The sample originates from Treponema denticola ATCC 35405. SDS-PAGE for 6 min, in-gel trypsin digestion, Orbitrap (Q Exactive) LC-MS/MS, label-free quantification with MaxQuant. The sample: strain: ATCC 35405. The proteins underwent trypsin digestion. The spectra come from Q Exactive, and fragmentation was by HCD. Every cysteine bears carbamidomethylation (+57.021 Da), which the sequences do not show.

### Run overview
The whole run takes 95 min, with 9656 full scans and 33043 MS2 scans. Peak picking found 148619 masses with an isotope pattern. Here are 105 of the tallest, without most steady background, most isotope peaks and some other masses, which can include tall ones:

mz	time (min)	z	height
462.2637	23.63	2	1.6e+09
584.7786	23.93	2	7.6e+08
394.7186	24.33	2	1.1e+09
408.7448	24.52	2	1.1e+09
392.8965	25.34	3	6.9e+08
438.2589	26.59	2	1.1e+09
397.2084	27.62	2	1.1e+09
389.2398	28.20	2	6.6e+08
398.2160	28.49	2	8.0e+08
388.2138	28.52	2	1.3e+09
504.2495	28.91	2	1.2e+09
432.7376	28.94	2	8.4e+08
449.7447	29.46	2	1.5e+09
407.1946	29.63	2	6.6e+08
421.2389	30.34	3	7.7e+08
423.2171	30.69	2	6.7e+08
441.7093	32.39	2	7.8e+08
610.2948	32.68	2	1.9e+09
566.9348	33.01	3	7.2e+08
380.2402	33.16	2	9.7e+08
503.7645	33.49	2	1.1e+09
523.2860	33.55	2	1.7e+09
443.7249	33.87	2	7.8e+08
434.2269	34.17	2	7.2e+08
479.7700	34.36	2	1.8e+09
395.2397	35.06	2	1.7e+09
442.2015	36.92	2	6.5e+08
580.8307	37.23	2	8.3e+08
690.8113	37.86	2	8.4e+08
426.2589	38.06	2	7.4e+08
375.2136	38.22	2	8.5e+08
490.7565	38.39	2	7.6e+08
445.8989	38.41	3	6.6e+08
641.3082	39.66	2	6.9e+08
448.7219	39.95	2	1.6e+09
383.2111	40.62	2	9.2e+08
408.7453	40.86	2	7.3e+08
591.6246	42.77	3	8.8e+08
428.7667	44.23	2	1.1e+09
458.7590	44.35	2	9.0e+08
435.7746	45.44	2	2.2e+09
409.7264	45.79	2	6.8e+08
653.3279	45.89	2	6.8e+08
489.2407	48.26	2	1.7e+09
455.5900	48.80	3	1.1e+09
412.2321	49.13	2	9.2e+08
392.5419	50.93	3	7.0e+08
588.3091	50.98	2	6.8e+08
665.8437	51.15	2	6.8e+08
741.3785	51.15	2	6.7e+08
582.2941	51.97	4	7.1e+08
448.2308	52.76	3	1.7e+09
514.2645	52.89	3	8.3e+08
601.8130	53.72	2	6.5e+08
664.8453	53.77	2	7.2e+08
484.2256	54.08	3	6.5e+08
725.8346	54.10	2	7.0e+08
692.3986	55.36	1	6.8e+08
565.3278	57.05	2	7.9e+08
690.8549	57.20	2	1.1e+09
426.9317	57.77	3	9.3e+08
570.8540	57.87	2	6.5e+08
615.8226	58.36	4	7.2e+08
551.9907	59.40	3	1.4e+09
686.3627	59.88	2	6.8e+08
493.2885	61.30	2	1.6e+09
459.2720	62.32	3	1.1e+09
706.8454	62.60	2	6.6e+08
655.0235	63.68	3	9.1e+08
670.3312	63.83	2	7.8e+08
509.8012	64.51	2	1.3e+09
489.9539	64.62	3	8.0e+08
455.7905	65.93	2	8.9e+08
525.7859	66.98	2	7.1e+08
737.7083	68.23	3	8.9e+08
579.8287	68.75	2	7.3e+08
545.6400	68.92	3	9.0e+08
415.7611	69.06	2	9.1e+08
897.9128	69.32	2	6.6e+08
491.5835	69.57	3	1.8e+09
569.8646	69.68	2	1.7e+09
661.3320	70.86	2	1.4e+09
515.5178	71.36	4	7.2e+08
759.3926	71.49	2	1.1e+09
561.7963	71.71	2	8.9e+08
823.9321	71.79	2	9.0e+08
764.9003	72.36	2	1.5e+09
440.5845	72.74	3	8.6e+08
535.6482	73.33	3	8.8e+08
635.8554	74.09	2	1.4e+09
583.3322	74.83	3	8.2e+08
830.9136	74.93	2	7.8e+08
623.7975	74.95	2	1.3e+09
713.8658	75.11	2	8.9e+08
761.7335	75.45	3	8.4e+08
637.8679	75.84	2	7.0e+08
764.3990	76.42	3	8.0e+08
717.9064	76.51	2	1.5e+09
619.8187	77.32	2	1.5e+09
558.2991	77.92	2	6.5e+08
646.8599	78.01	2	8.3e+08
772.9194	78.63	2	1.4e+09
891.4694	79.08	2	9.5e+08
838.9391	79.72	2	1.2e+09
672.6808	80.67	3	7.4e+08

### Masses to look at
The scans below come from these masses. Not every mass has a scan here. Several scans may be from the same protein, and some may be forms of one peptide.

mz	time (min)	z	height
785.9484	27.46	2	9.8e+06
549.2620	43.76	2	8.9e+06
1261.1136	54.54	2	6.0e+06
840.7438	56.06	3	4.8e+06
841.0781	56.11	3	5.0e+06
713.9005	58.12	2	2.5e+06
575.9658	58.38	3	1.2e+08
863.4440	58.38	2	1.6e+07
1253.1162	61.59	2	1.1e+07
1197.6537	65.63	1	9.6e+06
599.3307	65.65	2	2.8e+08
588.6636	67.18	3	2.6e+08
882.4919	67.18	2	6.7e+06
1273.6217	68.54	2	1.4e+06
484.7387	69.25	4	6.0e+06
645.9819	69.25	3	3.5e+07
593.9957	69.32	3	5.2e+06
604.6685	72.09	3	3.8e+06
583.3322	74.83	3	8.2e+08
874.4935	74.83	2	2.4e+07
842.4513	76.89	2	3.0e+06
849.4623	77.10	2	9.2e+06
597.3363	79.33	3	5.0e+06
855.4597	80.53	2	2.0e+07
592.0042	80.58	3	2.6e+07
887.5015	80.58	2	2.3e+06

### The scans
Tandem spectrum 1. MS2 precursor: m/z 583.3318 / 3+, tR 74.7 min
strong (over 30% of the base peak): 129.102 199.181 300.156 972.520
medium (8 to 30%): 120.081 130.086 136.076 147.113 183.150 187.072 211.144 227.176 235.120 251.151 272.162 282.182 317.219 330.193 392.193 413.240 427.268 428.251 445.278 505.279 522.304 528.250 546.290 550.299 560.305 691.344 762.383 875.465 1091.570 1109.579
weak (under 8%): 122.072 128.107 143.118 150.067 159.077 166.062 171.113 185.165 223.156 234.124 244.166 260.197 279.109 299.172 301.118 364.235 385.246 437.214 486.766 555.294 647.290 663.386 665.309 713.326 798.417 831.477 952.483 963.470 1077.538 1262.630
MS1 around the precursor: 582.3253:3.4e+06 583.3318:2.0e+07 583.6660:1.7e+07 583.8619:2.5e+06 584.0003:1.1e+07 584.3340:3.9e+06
Suggested sequence: IIGELIHPIAMDQGLK
Assignment confidence: 99%
Other contenders: none found
From: Elongation factor Tu (tuf, Q73PN3)
Fragment assignments:
129.10: y1-18
130.09: y1-17
143.12: int. IG-28
147.11: y1
159.08: int. GE-28
171.11: int. IG
183.15: int. PI-28
187.07: int. GE
199.18: a2
211.14: int. PI
223.16: int. IH-28
227.18: b2
235.12: int. HP
251.15: int. IH
260.20: y2
282.18: int. PIA
299.17: int. QGL
300.16: int. IGE
317.22: y3
364.24: int. LIH
385.25: a4
413.24: b4
427.27: y4-18
428.25: y4-17
445.28: y4
486.77: y9(2+)
528.25: int. PIAMD
546.29: y10-18(2+)
555.29: y10(2+)
560.31: y5
691.34: y6
762.38: y7
875.47: y8
972.52: y9
1091.57: y10-18
1109.58: y10

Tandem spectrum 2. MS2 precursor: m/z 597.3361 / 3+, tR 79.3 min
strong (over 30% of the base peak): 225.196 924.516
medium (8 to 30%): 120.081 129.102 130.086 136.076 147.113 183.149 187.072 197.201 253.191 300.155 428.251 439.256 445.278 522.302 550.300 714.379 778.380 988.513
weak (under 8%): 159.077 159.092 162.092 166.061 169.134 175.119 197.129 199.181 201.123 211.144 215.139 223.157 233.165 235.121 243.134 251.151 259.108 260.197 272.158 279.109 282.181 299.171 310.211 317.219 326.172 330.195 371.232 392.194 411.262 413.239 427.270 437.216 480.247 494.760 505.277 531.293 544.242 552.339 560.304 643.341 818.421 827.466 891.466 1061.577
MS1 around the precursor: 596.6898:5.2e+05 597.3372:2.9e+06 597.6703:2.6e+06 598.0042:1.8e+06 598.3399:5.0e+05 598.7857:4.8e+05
Relative to scan 1, the neutral mass is about 42.01 Da heavier. Recurring here: scan 1's y1, y2, y3, y4 and y5.
Suggested sequence: (+26)-IIGELIHPIAM(ox)DQGLK
Assignment confidence: 90%
Other contenders: none found
From: Elongation factor Tu (tuf, Q73PN3)
Fragment assignments:
129.10: y1-18
130.09: y1-17
147.11: y1
159.08: int. GE-28
183.15: int. PI-28
187.07: int. GE
211.14: int. PI
215.14: int. EL-28
223.16: int. IH-28
225.20: a2
235.12: int. HP
243.13: int. EL
251.15: int. IH
253.19: b2
260.20: y2
282.18: int. PIA
299.17: int. QGL
300.16: int. IGE
310.21: b3
317.22: y3
411.26: a4
413.24: int. IGEL
427.27: y4-18
428.25: y4-17
439.26: b4
445.28: y4
494.76: y9(2+)
544.24: int. PIAM(ox)D
552.34: b5
560.30: y5
643.34: y6-64
714.38: y7-64
778.38: y7
827.47: y8-64
891.47: y8
924.52: y9-64
988.51: y9
1061.58: y10-64

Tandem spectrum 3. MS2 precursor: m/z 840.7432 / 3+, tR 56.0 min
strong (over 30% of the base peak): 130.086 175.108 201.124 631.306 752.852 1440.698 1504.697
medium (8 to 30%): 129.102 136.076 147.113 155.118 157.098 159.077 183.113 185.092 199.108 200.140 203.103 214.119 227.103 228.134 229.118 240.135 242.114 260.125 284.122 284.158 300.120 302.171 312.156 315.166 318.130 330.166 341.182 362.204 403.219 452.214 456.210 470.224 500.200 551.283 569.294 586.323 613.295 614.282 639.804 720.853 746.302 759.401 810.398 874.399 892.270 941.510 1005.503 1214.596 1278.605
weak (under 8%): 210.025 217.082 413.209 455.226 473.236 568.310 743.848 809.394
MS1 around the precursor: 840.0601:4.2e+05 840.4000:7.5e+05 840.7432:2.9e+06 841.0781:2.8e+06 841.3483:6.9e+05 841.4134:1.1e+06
Suggested sequence: TTDITGTVNLPEGTDM(ox)VKPGDNTK
Assignment confidence: 90%
Other contenders: none found
From: Elongation factor Tu (tuf, Q73PN3)
Fragment assignments:
129.10: y1-18
130.09: y1-17
147.11: y1
159.08: int. TG
175.11: a2
183.11: int. TV-18
185.09: b2-18
199.11: int. PE-28
200.14: int. NL-28
201.12: int. TV
203.10: b2
214.12: int. VN
217.08: int. TD
227.10: int. PE
228.13: int. NL
229.12: int. DI
242.11: int. TGT-18
260.13: int. TGT
284.12: int. PEG
300.12: b3-18
312.16: int. TDI-18
315.17: int. TVN
318.13: b3
330.17: int. TDI
362.20: y3
500.20: int. PEGTD
613.30: y6-18
614.28: y6-17
631.31: y6
639.80: y12(2+)
720.85: y14-64(2+)
743.85: y14-18(2+)
752.85: y14(2+)
759.40: y7
809.39: y15(2+)
941.51: y9-64
1005.50: y9
1214.60: y12-64
1278.61: y12
1440.70: y14-64
1504.70: y14

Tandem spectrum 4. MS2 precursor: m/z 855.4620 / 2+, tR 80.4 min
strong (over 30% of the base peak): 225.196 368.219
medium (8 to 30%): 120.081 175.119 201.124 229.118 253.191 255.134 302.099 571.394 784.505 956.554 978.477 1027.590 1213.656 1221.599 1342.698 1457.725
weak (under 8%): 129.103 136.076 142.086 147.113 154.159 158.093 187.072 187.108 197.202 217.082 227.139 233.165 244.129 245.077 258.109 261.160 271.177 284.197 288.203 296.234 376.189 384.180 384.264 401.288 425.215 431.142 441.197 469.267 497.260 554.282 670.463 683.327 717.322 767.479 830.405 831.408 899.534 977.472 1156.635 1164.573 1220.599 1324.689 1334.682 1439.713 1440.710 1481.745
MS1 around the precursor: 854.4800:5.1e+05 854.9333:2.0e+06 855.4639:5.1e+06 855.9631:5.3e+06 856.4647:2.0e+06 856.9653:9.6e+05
Suggested sequence: (+26)-LLDEGEAGDNVGLLLR
Assignment confidence: 85%
Other contenders: another sequence or form (15%)
From: Elongation factor Tu (tuf, Q73PN3)
Fragment assignments:
158.09: y1-17
175.12: y1
187.07: int. EG
201.12: int. LD-28
217.08: int. DE-28
225.20: a2
229.12: int. LD
245.08: int. DE
253.19: b2
258.11: int. GEA
271.18: y2-17
284.20: int. GLL
288.20: y2
302.10: int. DEG
368.22: b3
384.26: y3-17
401.29: y3
431.14: int. DEGE
469.27: a4
497.26: b4
554.28: b5
571.39: y5
670.46: y6
683.33: b6
767.48: y7-17
784.51: y7
899.53: y8
956.55: y9
1027.59: y10
1156.64: y11
1213.66: y12
1324.69: y13-18
1342.70: y13
1439.71: y14-18
1440.71: y14-17
1457.73: y14

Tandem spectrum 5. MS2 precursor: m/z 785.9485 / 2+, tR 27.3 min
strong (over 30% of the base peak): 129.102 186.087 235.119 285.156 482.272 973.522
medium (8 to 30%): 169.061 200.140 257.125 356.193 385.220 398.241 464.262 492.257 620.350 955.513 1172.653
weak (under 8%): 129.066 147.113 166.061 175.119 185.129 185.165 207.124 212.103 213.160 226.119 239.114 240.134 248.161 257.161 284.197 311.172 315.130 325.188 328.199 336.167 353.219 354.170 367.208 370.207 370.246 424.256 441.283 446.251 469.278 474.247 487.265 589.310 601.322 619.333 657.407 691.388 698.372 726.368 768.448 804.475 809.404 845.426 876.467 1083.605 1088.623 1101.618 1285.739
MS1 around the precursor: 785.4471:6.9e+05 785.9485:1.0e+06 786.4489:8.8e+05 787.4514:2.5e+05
Suggested sequence: GQVLAKPGSIHPHTK selected as M+1
Assignment confidence: 99%
Other contenders: none found
From: Elongation factor Tu (tuf, Q73PN3)
Fragment assignments:
129.10: y1-18
147.11: y1
169.06: b2-17
185.13: int. LA
185.17: int. VL-28
186.09: b2
200.14: int. AK
207.12: int. HP-28
213.16: int. VL
235.12: int. HP
239.11: int. HT
248.16: y2
257.16: a3
284.20: int. VLA
285.16: b3
336.17: int. PHT
367.21: y3-18
370.21: int. KPGS
370.25: a4
385.22: y3
398.24: b4
441.28: a5
464.26: y4-18
469.28: b5
482.27: y4
487.27: y9(2+)
492.26: int. PGSIH
589.31: int. PGSIHP
601.32: y5-18
619.33: y5
876.47: y8
955.51: y9-18
973.52: y9
1083.61: y10-18
1088.62: b11
1101.62: y10
1172.65: y11
1285.74: y12

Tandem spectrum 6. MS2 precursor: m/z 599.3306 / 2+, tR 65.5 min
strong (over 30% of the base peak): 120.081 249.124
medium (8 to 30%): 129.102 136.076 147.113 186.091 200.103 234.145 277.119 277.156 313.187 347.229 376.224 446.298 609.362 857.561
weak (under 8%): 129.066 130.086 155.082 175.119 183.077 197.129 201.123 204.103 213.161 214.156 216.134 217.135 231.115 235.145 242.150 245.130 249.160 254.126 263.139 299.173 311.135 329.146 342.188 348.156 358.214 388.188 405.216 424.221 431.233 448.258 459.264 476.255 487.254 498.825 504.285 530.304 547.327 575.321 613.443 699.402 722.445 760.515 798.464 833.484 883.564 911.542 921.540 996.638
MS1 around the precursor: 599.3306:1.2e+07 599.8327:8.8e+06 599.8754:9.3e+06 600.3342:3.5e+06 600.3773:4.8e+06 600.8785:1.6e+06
Suggested sequence: FEAQIYVLSK
Assignment confidence: 99%
Other contenders: none found
From: Elongation factor Tu (tuf, Q73PN3)
Fragment assignments:
120.08: imm. F
129.10: y1-18
130.09: y1-17
136.08: imm. Y
147.11: y1
200.10: int. AQ
201.12: int. LS
213.16: int. VL
214.16: int. QI-28
216.13: y2-18
234.15: y2
235.15: int. YV-28
242.15: int. QI
249.12: a2
249.16: int. IY-28
263.14: int. YV
277.12: b2
277.16: int. IY
311.14: int. EAQ-18
313.19: int. AQI
329.15: int. EAQ
347.23: y3
348.16: b3
376.22: int. IYV
405.22: int. QIY
446.30: y4
476.26: int. AQIY
504.29: int. QIYV
609.36: y5
722.45: y6
833.48: y7-17
921.54: y8

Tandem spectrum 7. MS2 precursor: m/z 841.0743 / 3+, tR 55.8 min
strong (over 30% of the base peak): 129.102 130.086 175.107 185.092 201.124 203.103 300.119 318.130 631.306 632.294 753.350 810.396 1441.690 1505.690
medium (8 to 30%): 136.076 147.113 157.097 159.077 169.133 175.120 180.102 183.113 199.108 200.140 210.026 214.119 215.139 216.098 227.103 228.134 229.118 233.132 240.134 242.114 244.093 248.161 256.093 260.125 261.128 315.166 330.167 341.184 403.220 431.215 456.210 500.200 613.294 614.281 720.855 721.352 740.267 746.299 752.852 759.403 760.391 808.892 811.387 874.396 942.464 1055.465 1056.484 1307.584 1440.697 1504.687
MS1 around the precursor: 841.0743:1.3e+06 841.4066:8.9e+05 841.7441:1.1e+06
Suggested sequence: TTDITGTVN(deam)LPEGTDM(ox)VKPGDNTK
Assignment confidence: 25%
Other contenders: TTDITGTVNLPEGTDM(ox)VKPGDNTK selected as M+1 (20%); TTDITGTVNLPEGTDM(ox)VKPGDN(deam)TK (10%); another sequence or form (45%)
From: Elongation factor Tu (tuf, Q73PN3), if the peptide is right
Fragment assignments (first sequence):
129.10: y1-18
130.09: y1-17
147.11: y1
175.11: a2
185.09: b2-18
203.10: b2
242.11: int. TGT-18
248.16: y2
260.13: int. TGT
300.12: b3-18
318.13: b3
330.17: int. TDI
403.22: a4
431.22: b4
500.20: int. PEGTD
613.29: y6-18
614.28: y6-17
631.31: y6
720.86: y14-64(2+)
721.35: y14-64(2+) M+1
752.85: y14(2+)
753.35: y14(2+) M+1
759.40: y7
1440.70: y14-64
1504.69: y14

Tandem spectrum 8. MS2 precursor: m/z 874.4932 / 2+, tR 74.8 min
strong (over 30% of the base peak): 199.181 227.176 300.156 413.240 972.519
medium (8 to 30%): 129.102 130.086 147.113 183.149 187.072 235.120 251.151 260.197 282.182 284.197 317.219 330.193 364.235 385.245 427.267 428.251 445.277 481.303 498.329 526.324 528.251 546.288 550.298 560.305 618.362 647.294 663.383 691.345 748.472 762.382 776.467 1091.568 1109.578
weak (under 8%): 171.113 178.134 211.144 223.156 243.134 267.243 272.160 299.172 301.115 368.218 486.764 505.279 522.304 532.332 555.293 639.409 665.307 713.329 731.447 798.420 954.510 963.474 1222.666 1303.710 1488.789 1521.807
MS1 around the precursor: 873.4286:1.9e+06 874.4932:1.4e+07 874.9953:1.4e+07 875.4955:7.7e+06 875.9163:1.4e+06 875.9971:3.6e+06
Same neutral mass as scan 1, in a different charge state and at about the same time. Recurring here: scan 1's y4, y5, y6, y7, y9, y9(2+), y10 and y10(2+).
Suggested sequence: IIGELIHPIAMDQGLK
Assignment confidence: 99%
Other contenders: none found
From: Elongation factor Tu (tuf, Q73PN3)
Fragment assignments:
129.10: y1-18
130.09: y1-17
147.11: y1
171.11: int. IG
183.15: int. PI-28
187.07: int. GE
199.18: a2
211.14: int. PI
223.16: int. IH-28
227.18: b2
235.12: int. HP
243.13: int. EL
251.15: int. IH
260.20: y2
282.18: int. PIA
284.20: b3
299.17: int. QGL
300.16: int. IGE
301.12: int. DQG
317.22: y3
364.24: int. LIH
385.25: a4
413.24: b4
427.27: y4-18
428.25: y4-17
445.28: y4
486.76: y9(2+)
498.33: a5
526.32: b5
528.25: int. PIAMD
546.29: y10-18(2+)
555.29: y10(2+)
560.31: y5
639.41: b6
691.35: y6
748.47: a7
762.38: y7
776.47: b7
954.51: y9-18
972.52: y9
1091.57: y10-18
1109.58: y10
1222.67: y11
1303.71: b12
1488.79: b14
1521.81: y14

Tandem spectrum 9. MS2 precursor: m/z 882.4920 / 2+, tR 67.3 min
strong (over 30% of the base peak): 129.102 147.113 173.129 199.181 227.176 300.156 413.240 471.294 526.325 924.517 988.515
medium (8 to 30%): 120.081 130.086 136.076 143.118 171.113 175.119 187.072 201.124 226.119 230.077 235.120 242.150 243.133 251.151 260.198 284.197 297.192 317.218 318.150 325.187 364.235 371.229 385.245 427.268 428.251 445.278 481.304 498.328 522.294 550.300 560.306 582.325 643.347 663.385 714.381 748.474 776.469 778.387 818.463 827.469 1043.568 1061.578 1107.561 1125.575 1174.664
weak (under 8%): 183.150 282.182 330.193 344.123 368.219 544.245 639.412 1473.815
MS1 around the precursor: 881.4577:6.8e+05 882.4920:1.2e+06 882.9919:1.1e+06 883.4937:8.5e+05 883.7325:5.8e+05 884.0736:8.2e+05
Against scan 1, the neutral mass is about 16.00 Da heavier. The peaks in common include that scan's b2, b4, y1, y2, y3, y4 and y5. Shifted by that mass: scan 1's y9 to 988.52, y10 to 1125.58.
Suggested sequence: IIGELIHPIAM(ox)DQGLK
Assignment confidence: 99%
Other contenders: none found
From: Elongation factor Tu (tuf, Q73PN3)
Fragment assignments:
129.10: y1-18
130.09: y1-17
147.11: y1
199.18: a2
227.18: b2
260.20: y2
282.18: int. PIA
284.20: b3
300.16: int. IGE
317.22: y3
364.24: int. LIH
385.25: a4
413.24: b4
427.27: y4-18
428.25: y4-17
445.28: y4
498.33: a5
526.33: b5
544.25: int. PIAM(ox)D
560.31: y5
639.41: b6
643.35: y6-64
714.38: y7-64
748.47: a7
776.47: b7
827.47: y8-64
924.52: y9-64
988.52: y9
1061.58: y10-64
1107.56: y10-18
1125.58: y10
1174.66: y11-64
1473.82: y14-64

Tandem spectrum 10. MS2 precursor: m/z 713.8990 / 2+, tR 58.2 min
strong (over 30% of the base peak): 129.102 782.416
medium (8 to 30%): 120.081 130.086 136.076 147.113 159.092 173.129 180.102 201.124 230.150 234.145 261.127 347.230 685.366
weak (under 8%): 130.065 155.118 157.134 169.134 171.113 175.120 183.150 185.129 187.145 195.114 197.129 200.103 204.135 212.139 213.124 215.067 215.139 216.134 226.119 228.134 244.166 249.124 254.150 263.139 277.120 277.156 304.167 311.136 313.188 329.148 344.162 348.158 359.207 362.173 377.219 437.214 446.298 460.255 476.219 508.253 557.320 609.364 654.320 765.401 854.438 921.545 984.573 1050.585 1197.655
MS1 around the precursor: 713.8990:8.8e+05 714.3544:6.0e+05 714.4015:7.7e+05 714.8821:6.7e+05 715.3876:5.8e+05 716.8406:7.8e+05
Relative to scan 6, this peptide measures about 229.14 Da heavier. Shared peaks include scan 6's y1, y2, y3, y4, y5 and y8.
Suggested sequence: TKFEAQIYVLSK
Assignment confidence: 99%
Other contenders: none found
From: Elongation factor Tu (tuf, Q73PN3)
Fragment assignments:
120.08: imm. F
129.10: y1-18
130.09: y1-17
136.08: imm. Y
147.11: y1
212.14: b2-18
213.12: b2-17
216.13: y2-18
230.15: b2
234.15: y2
311.14: int. EAQ-18
313.19: int. AQI
329.15: int. EAQ
347.23: y3
348.16: int. FEA
359.21: b3-18
377.22: b3
446.30: y4
476.22: int. FEAQ
609.36: y5
921.55: y8
1050.59: y9
1197.66: y10

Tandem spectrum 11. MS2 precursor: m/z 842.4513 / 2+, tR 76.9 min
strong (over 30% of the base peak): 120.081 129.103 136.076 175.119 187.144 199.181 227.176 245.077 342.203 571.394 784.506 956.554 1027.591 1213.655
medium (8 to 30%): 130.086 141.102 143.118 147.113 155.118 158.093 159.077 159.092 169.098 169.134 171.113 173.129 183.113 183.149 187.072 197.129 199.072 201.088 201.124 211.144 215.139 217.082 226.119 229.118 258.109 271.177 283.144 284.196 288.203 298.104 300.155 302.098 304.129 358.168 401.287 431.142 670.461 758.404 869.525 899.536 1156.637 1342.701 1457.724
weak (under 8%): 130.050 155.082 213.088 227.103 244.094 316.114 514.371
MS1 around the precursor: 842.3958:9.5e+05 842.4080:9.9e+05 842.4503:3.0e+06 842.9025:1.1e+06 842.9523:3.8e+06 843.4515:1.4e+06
Against scan 4, this peptide measures about 26.02 Da lighter. Recurring here: that scan's y7, y8, y9, y10, y11, y12, y13 and y14. Moved by the same mass: that scan's b2 to 227.18, b3 to 342.20.
Suggested sequence: LLDEGEAGDNVGLLLR
Assignment confidence: 99%
Other contenders: none found
From: Elongation factor Tu (tuf, Q73PN3)
Fragment assignments:
143.12: int. GL-28
158.09: y1-17
159.08: int. EG-28
171.11: int. GL
175.12: y1
187.07: int. EG
199.18: a2
201.09: int. EA
201.12: int. LD-28
217.08: int. DE-28
227.18: b2
229.12: int. LD
244.09: int. AGD
245.08: int. DE
258.11: int. GEA
271.18: y2-17
284.20: int. GLL
288.20: y2
298.10: int. EGE-18
302.10: int. DEG
316.11: int. EGE
342.20: b3
401.29: y3
431.14: int. DEGE
514.37: y4
571.39: y5
670.46: y6
784.51: y7
899.54: y8
956.55: y9
1027.59: y10
1156.64: y11
1213.66: y12
1342.70: y13
1457.72: y14

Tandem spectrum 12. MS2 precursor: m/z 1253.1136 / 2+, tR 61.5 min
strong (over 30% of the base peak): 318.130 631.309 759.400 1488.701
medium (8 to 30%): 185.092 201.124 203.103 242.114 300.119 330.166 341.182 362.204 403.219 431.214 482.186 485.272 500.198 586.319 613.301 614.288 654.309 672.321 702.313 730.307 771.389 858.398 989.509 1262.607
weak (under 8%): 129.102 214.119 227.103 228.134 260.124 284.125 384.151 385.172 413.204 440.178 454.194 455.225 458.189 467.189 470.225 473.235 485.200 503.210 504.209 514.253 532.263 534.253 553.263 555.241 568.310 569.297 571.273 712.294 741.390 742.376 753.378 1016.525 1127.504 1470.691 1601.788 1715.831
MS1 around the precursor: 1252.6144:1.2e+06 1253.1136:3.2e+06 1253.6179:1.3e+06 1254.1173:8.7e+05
Suggested sequence: TTDITGTVNLPEGTDMVKPGDNTK selected as M+1
Assignment confidence: 99%
Other contenders: none found
From: Elongation factor Tu (tuf, Q73PN3)
Fragment assignments:
129.10: y1-18
185.09: b2-18
201.12: int. TV
203.10: b2
214.12: int. VN
227.10: int. PE
228.13: int. NL
242.11: int. TGT-18
260.12: int. TGT
284.13: int. PEG
300.12: b3-18
318.13: b3
330.17: int. TDI
362.20: y3
384.15: int. PGDN
385.17: int. PEGT
403.22: a4
413.20: b4-18
431.21: b4
485.20: int. PGDNT
500.20: int. PEGTD
514.25: b5-18
532.26: b5
534.25: y5
571.27: b6-18
631.31: y6
672.32: b7-18
741.39: y7-18
742.38: y7-17
759.40: y7
771.39: b8-18
989.51: y9
1016.53: b10
1262.61: y12
1470.69: y14-18
1488.70: y14
1601.79: y15
1715.83: y16

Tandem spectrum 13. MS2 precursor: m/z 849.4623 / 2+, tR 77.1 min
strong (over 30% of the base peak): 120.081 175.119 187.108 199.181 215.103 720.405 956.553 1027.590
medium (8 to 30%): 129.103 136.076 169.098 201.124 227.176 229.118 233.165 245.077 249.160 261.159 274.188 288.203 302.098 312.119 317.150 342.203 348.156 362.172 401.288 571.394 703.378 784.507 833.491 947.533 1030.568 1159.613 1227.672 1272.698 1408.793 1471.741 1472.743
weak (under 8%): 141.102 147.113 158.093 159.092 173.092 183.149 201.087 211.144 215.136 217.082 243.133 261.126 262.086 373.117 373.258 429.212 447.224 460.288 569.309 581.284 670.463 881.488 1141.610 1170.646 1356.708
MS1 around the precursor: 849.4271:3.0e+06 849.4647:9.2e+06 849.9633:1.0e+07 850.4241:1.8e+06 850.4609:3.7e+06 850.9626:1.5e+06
Against scan 11, the neutral mass is about 14.02 Da heavier. Recurring here: scan 11's y1, y2, y3, y5, y6, y7, y9 and y10. Shifted by that mass: that scan's y11 to 1170.65, y12 to 1227.67, y13 to 1356.71, y14 to 1471.74.
Suggested sequence: LLDEGE(me)AGDNVGLLLR
Assignment confidence: 90%
Other contenders: none found
From: Elongation factor Tu (tuf, Q73PN3)
Fragment assignments:
158.09: y1-17
175.12: y1
199.18: a2
227.18: b2
288.20: y2
302.10: int. DEG
342.20: b3
401.29: y3
571.39: y5
670.46: y6
784.51: y7
956.55: y9
1027.59: y10
1170.65: y11
1227.67: y12
1356.71: y13
1471.74: y14
1472.74: y14 M+1

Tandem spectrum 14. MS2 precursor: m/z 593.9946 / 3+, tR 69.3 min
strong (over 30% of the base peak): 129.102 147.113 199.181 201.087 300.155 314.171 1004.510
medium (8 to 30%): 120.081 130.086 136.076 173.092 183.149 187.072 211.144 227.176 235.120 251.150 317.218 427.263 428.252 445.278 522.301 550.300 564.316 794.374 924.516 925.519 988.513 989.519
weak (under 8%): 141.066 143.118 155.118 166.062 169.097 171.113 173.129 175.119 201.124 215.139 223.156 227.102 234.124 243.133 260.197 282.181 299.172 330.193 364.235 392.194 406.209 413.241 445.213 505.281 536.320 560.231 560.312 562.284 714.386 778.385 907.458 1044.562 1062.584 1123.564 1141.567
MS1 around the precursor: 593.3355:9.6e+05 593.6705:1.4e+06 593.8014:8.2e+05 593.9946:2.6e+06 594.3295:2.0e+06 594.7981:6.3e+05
Compared with scan 1, the neutral mass is about 31.99 Da heavier. Recurring here: scan 1's b2, b4, y1, y2, y3 and y4. Moved by the same mass: scan 1's y7 to 794.37, y8 to 907.46, y9 to 1004.51, y10 to 1141.57.
Suggested sequence: IIGELIHPIAM(diox)DQGLK
Assignment confidence: 85%
Other contenders: another sequence or form (15%)
From: Elongation factor Tu (tuf, Q73PN3)
Fragment assignments:
129.10: y1-18
130.09: y1-17
147.11: y1
199.18: a2
227.18: b2
260.20: y2
282.18: int. PIA
299.17: int. QGL
300.16: int. IGE
317.22: y3
364.24: int. LIH
413.24: b4
428.25: y4-17
445.21: int. PIAM(diox)
445.28: y4
562.28: y10-18(2+)
794.37: y7
907.46: y8
1004.51: y9
1123.56: y10-18
1141.57: y10

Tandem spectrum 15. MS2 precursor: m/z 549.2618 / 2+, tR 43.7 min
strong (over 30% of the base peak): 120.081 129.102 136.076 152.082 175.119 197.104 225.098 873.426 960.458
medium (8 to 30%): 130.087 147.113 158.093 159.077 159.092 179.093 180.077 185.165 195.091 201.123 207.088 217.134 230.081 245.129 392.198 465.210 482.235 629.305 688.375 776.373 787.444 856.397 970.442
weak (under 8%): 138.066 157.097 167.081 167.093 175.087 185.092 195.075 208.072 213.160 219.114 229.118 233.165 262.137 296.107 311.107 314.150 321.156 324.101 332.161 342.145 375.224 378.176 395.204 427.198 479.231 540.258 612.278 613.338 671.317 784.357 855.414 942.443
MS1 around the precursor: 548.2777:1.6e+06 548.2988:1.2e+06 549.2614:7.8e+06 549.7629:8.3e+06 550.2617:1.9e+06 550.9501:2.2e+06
Suggested sequence: HSPFFSGYR
Assignment confidence: 99%
Other contenders: none found
From: Elongation factor Tu (tuf, Q73PN3)
Fragment assignments:
120.08: imm. F
136.08: imm. Y
157.10: int. SP-28
158.09: y1-17
167.08: int. SP-18
175.12: y1
185.09: int. SP
197.10: a2
207.09: b2-18
217.13: int. PF-28
225.10: b2
245.13: int. PF
314.15: int. SPF-18
321.16: y2-17
332.16: int. SPF
378.18: y3-17
392.20: int. PFF
395.20: y3
465.21: y4-17
479.23: int. SPFF
482.24: y4
540.26: prec-18(2+)
612.28: y5-17
629.31: y5
776.37: y6
855.41: y7-18
856.40: y7-17
873.43: y7
942.44: y8-18
960.46: y8

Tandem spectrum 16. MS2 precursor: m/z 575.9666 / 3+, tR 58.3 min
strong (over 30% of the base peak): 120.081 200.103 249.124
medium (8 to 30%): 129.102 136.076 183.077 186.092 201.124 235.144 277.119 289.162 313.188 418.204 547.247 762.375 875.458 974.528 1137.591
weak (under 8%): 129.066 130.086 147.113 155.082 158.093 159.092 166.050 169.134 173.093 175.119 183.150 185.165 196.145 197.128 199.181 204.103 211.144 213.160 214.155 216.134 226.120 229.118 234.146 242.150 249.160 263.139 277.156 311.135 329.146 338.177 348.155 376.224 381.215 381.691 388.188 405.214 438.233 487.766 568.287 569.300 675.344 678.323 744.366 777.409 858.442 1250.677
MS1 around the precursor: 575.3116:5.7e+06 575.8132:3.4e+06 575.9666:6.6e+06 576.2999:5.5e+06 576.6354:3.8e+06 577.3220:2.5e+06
Relative to scan 6, this peptide measures about 528.23 Da heavier. Recurring here: scan 6's b2 and b3. Shifted by that mass: scan 6's y1 to 675.34 (y6 here), y2 to 762.38 (y7 here), y3 to 875.46 (y8 here), y4 to 974.53 (y9 here), y5 to 1137.59 (y10 here).
Suggested sequence: FEAQIYVLSKEEGGR
Assignment confidence: 99%
Other contenders: none found
From: Elongation factor Tu (tuf, Q73PN3)
Fragment assignments:
120.08: imm. F
136.08: imm. Y
158.09: y1-17
175.12: y1
185.17: int. VL-28
200.10: int. AQ
201.12: int. LS
213.16: int. VL
214.16: int. QI-28
216.13: int. SK
235.14: int. YV-28
242.15: int. QI
249.12: a2
249.16: int. IY-28
263.14: int. YV
277.12: b2
277.16: int. IY
289.16: y3
311.14: int. EAQ-18
313.19: int. AQI
329.15: int. EAQ
338.18: y6(2+)
348.16: b3
376.22: int. IYV
381.69: y7(2+)
405.21: int. QIY
418.20: y4
438.23: y8(2+)
487.77: y9(2+)
547.25: y5
569.30: y10(2+)
675.34: y6
744.37: y7-18
762.38: y7
875.46: y8
974.53: y9
1137.59: y10
1250.68: y11

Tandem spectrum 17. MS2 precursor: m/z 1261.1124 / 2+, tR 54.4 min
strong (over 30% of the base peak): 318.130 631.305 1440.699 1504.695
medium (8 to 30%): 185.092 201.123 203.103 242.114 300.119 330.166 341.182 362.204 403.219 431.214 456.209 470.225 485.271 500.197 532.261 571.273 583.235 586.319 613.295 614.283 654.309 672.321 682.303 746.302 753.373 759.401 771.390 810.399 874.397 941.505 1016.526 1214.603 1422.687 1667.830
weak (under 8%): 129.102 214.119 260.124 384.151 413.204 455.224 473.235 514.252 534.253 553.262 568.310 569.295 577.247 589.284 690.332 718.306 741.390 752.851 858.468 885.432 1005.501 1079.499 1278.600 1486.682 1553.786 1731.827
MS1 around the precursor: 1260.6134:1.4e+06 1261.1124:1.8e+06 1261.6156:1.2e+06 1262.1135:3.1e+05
Suggested sequence: TTDITGTVNLPEGTDM(ox)VKPGDNTK selected as M+1
Assignment confidence: 99%
Other contenders: none found
From: Elongation factor Tu (tuf, Q73PN3)
Fragment assignments:
129.10: y1-18
185.09: b2-18
201.12: int. TV
203.10: b2
214.12: int. VN
242.11: int. TGT-18
260.12: int. TGT
300.12: b3-18
318.13: b3
330.17: int. TDI
362.20: y3
384.15: int. PGDN
403.22: a4
413.20: b4-18
431.21: b4
500.20: int. PEGTD
514.25: b5-18
532.26: b5
534.25: y5
571.27: b6-18
589.28: b6
613.30: y6-18
614.28: y6-17
631.31: y6
672.32: b7-18
690.33: b7
741.39: y7-18
752.85: y14(2+)
759.40: y7
771.39: b8-18
858.47: y8
885.43: b9-18
941.51: y9-64
1005.50: y9
1016.53: b10
1214.60: y12-64
1278.60: y12
1440.70: y14-64
1486.68: y14-18
1504.70: y14
1553.79: y15-64
1667.83: y16-64
1731.83: y16

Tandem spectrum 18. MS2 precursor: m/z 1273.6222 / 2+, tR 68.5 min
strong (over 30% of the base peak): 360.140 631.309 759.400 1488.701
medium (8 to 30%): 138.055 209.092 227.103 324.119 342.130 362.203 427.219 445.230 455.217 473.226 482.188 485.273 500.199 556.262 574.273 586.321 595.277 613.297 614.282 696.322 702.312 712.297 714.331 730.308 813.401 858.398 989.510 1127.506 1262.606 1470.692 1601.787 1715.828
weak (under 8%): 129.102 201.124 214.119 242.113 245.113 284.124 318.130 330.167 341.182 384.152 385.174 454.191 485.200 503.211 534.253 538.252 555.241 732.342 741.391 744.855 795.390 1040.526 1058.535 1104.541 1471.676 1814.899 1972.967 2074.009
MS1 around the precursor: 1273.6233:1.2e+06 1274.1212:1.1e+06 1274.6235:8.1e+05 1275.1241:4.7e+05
Relative to scan 3, this peptide measures about 26.02 Da heavier. Shared peaks include that scan's y3, y6 and y7.
Suggested sequence: (ac)-TTDITGTVNLPEGTDMVKPGDNTK
Assignment confidence: 85%
Other contenders: another sequence or form (15%)
From: Elongation factor Tu (tuf, Q73PN3)
Fragment assignments:
129.10: y1-18
201.12: int. TV
214.12: int. VN
227.10: b2-18
245.11: b2
284.12: int. PEG
330.17: int. TDI
342.13: b3-18
360.14: b3
362.20: y3
384.15: int. PGDN
385.17: int. PEGT
445.23: a4
455.22: b4-18
473.23: b4
485.20: int. PGDNT
500.20: int. PEGTD
534.25: y5
556.26: b5-18
574.27: b5
613.30: y6-18
614.28: y6-17
631.31: y6
696.32: y13(2+)
714.33: b7-18
732.34: b7
741.39: y7-18
744.86: y14(2+)
759.40: y7
813.40: b8-18
989.51: y9
1040.53: b10-18
1058.54: b10
1104.54: y10
1262.61: y12
1470.69: y14-18
1471.68: y14-17
1488.70: y14
1601.79: y15
1715.83: y16
1814.90: y17
1972.97: y19
2074.01: y20

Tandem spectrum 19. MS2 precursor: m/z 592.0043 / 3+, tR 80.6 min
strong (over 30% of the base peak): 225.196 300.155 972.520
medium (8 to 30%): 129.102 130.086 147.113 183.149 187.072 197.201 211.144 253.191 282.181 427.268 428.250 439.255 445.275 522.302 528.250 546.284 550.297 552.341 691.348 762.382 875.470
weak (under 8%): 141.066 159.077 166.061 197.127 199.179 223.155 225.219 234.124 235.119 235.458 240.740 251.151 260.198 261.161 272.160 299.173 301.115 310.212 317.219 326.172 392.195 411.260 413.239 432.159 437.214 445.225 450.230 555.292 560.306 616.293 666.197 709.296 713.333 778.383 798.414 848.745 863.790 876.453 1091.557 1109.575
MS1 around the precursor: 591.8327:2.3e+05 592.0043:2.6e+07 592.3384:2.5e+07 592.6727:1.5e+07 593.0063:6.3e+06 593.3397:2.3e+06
Compared with scan 2, the neutral mass is about 16.00 Da lighter. Recurring here: scan 2's b3, b4, b5, y1, y2, y3, y4 and y5. Moved by the same mass: that scan's y7 to 762.38, y8 to 875.47, y9 to 972.52.
Suggested sequence: (+26)-IIGELIHPIAMDQGLK
Assignment confidence: 90%
Other contenders: none found
From: Elongation factor Tu (tuf, Q73PN3)
Fragment assignments:
129.10: y1-18
130.09: y1-17
147.11: y1
159.08: int. GE-28
183.15: int. PI-28
187.07: int. GE
211.14: int. PI
223.16: int. IH-28
225.20: a2
235.12: int. HP
251.15: int. IH
253.19: b2
260.20: y2
282.18: int. PIA
299.17: int. QGL
300.16: int. IGE
301.12: int. DQG
310.21: b3
317.22: y3
411.26: a4
413.24: int. IGEL
427.27: y4-18
428.25: y4-17
432.16: int. MDQG
439.26: b4
445.28: y4
528.25: int. PIAMD
546.28: y10-18(2+)
552.34: b5
555.29: y10(2+)
560.31: y5
691.35: y6
762.38: y7
875.47: y8
972.52: y9
1091.56: y10-18
1109.58: y10

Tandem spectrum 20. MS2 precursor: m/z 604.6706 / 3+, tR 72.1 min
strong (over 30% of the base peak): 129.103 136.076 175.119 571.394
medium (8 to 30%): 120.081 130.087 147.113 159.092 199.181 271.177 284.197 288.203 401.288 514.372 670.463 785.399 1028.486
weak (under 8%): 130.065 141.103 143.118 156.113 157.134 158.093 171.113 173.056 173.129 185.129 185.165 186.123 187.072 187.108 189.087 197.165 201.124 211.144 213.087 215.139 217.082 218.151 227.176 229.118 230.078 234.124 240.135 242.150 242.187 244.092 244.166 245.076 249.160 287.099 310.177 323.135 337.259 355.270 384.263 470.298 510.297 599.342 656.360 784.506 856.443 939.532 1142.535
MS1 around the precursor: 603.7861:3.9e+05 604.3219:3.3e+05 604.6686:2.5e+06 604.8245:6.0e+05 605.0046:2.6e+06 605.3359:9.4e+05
Compared with scan 11, this peptide measures about 128.10 Da heavier. Shared peaks include that scan's y1, y2, y3, y4, y5, y6 and y7. Moved by the same mass: scan 11's b2 to 355.27 (b3 here), b3 to 470.30 (b4 here).
Suggested sequence: KLLDEGEAGDNVGLLLR
Assignment confidence: 99%
Other contenders: none found
From: Elongation factor Tu (tuf, Q73PN3)
Fragment assignments:
143.12: int. GL-28
158.09: y1-17
171.11: int. GL
173.06: int. GD
175.12: y1
187.07: int. EG
199.18: int. LL-28
201.12: int. LD-28
217.08: int. DE-28
227.18: int. LL
229.12: int. LD
230.08: int. DN
242.19: b2
244.09: int. AGD
245.08: int. DE
271.18: y2-17
284.20: int. GLL
287.10: int. GDN
288.20: y2
337.26: b3-18
355.27: b3
384.26: y3-17
401.29: y3
470.30: b4
514.37: y4
571.39: y5
599.34: b5
656.36: b6
670.46: y6
784.51: y7
785.40: b7
856.44: b8
939.53: y9-17
1028.49: b10
1142.54: b11

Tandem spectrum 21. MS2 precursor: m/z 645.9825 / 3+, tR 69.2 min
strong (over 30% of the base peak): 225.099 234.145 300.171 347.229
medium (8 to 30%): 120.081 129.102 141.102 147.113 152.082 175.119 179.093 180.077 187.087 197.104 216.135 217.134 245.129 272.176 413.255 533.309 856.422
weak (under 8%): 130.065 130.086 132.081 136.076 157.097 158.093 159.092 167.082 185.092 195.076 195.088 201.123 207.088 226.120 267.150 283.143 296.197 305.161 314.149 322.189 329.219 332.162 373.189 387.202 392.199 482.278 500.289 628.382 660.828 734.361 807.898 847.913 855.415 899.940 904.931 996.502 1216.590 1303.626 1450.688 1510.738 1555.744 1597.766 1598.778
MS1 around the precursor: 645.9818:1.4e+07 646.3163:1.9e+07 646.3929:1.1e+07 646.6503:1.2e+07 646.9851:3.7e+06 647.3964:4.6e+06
Suggested sequence: HSPFFSGYRPQFYFR
Assignment confidence: 99%
Other contenders: none found
From: Elongation factor Tu (tuf, Q73PN3)
Fragment assignments:
120.08: imm. F
136.08: imm. Y
158.09: y1-17
175.12: y1
197.10: a2
207.09: b2-18
225.10: b2
305.16: y2-17
314.15: int. SPF-18
322.19: y2
332.16: int. SPF
373.19: int. PQF
392.20: int. PFF
660.83: y10(2+)
734.36: y11(2+)
807.90: y12(2+)
847.91: y13-17(2+)
856.42: y13(2+)
899.94: y14(2+)
996.50: y7-17
1216.59: y9-17
1303.63: y10-17
1450.69: y11-17
1597.77: y12-17
1598.78: y12-17 M+1

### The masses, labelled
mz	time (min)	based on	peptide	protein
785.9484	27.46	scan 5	GQVLAKPGSIHPHTK selected as M+1	tuf
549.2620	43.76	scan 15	HSPFFSGYR	tuf
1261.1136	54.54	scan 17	TTDITGTVNLPEGTDM(ox)VKPGDNTK selected as M+1	tuf
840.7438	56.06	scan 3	TTDITGTVNLPEGTDM(ox)VKPGDNTK	tuf
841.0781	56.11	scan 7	TTDITGTVN(deam)LPEGTDM(ox)VKPGDNTK (only a guess)	tuf, if the peptide is right
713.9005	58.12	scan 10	TKFEAQIYVLSK	tuf
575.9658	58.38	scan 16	FEAQIYVLSKEEGGR	tuf
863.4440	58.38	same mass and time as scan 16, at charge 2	FEAQIYVLSKEEGGR	tuf
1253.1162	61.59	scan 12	TTDITGTVNLPEGTDMVKPGDNTK selected as M+1	tuf
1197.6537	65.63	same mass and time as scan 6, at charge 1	FEAQIYVLSK	tuf
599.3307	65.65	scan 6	FEAQIYVLSK	tuf
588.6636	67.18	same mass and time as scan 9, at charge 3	IIGELIHPIAM(ox)DQGLK	tuf
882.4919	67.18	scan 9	IIGELIHPIAM(ox)DQGLK	tuf
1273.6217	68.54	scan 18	(ac)-TTDITGTVNLPEGTDMVKPGDNTK	tuf
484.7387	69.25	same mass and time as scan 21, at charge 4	HSPFFSGYRPQFYFR	tuf
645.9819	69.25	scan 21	HSPFFSGYRPQFYFR	tuf
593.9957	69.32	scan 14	IIGELIHPIAM(diox)DQGLK	tuf
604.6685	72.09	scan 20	KLLDEGEAGDNVGLLLR	tuf
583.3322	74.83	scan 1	IIGELIHPIAMDQGLK	tuf
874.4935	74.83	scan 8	IIGELIHPIAMDQGLK	tuf
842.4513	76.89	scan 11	LLDEGEAGDNVGLLLR	tuf
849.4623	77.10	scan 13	LLDEGE(me)AGDNVGLLLR	tuf
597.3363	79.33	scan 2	(+26)-IIGELIHPIAM(ox)DQGLK	tuf
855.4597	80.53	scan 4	(+26)-LLDEGEAGDNVGLLLR	tuf
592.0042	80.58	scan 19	(+26)-IIGELIHPIAMDQGLK	tuf
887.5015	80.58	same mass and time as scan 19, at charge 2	(+26)-IIGELIHPIAMDQGLK	tuf

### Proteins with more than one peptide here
- Scans 1, 2, 3, 4, 5, 6, 8, 9, 10, 11, 12, 13, 14, 15, 16, 17, 18, 19, 20 and 21: 10 peptides of Elongation factor Tu (tuf, Q73PN3). These scans cover residues 265-281 and 291-375 of its 395 residues. Scan 7 may belong here too.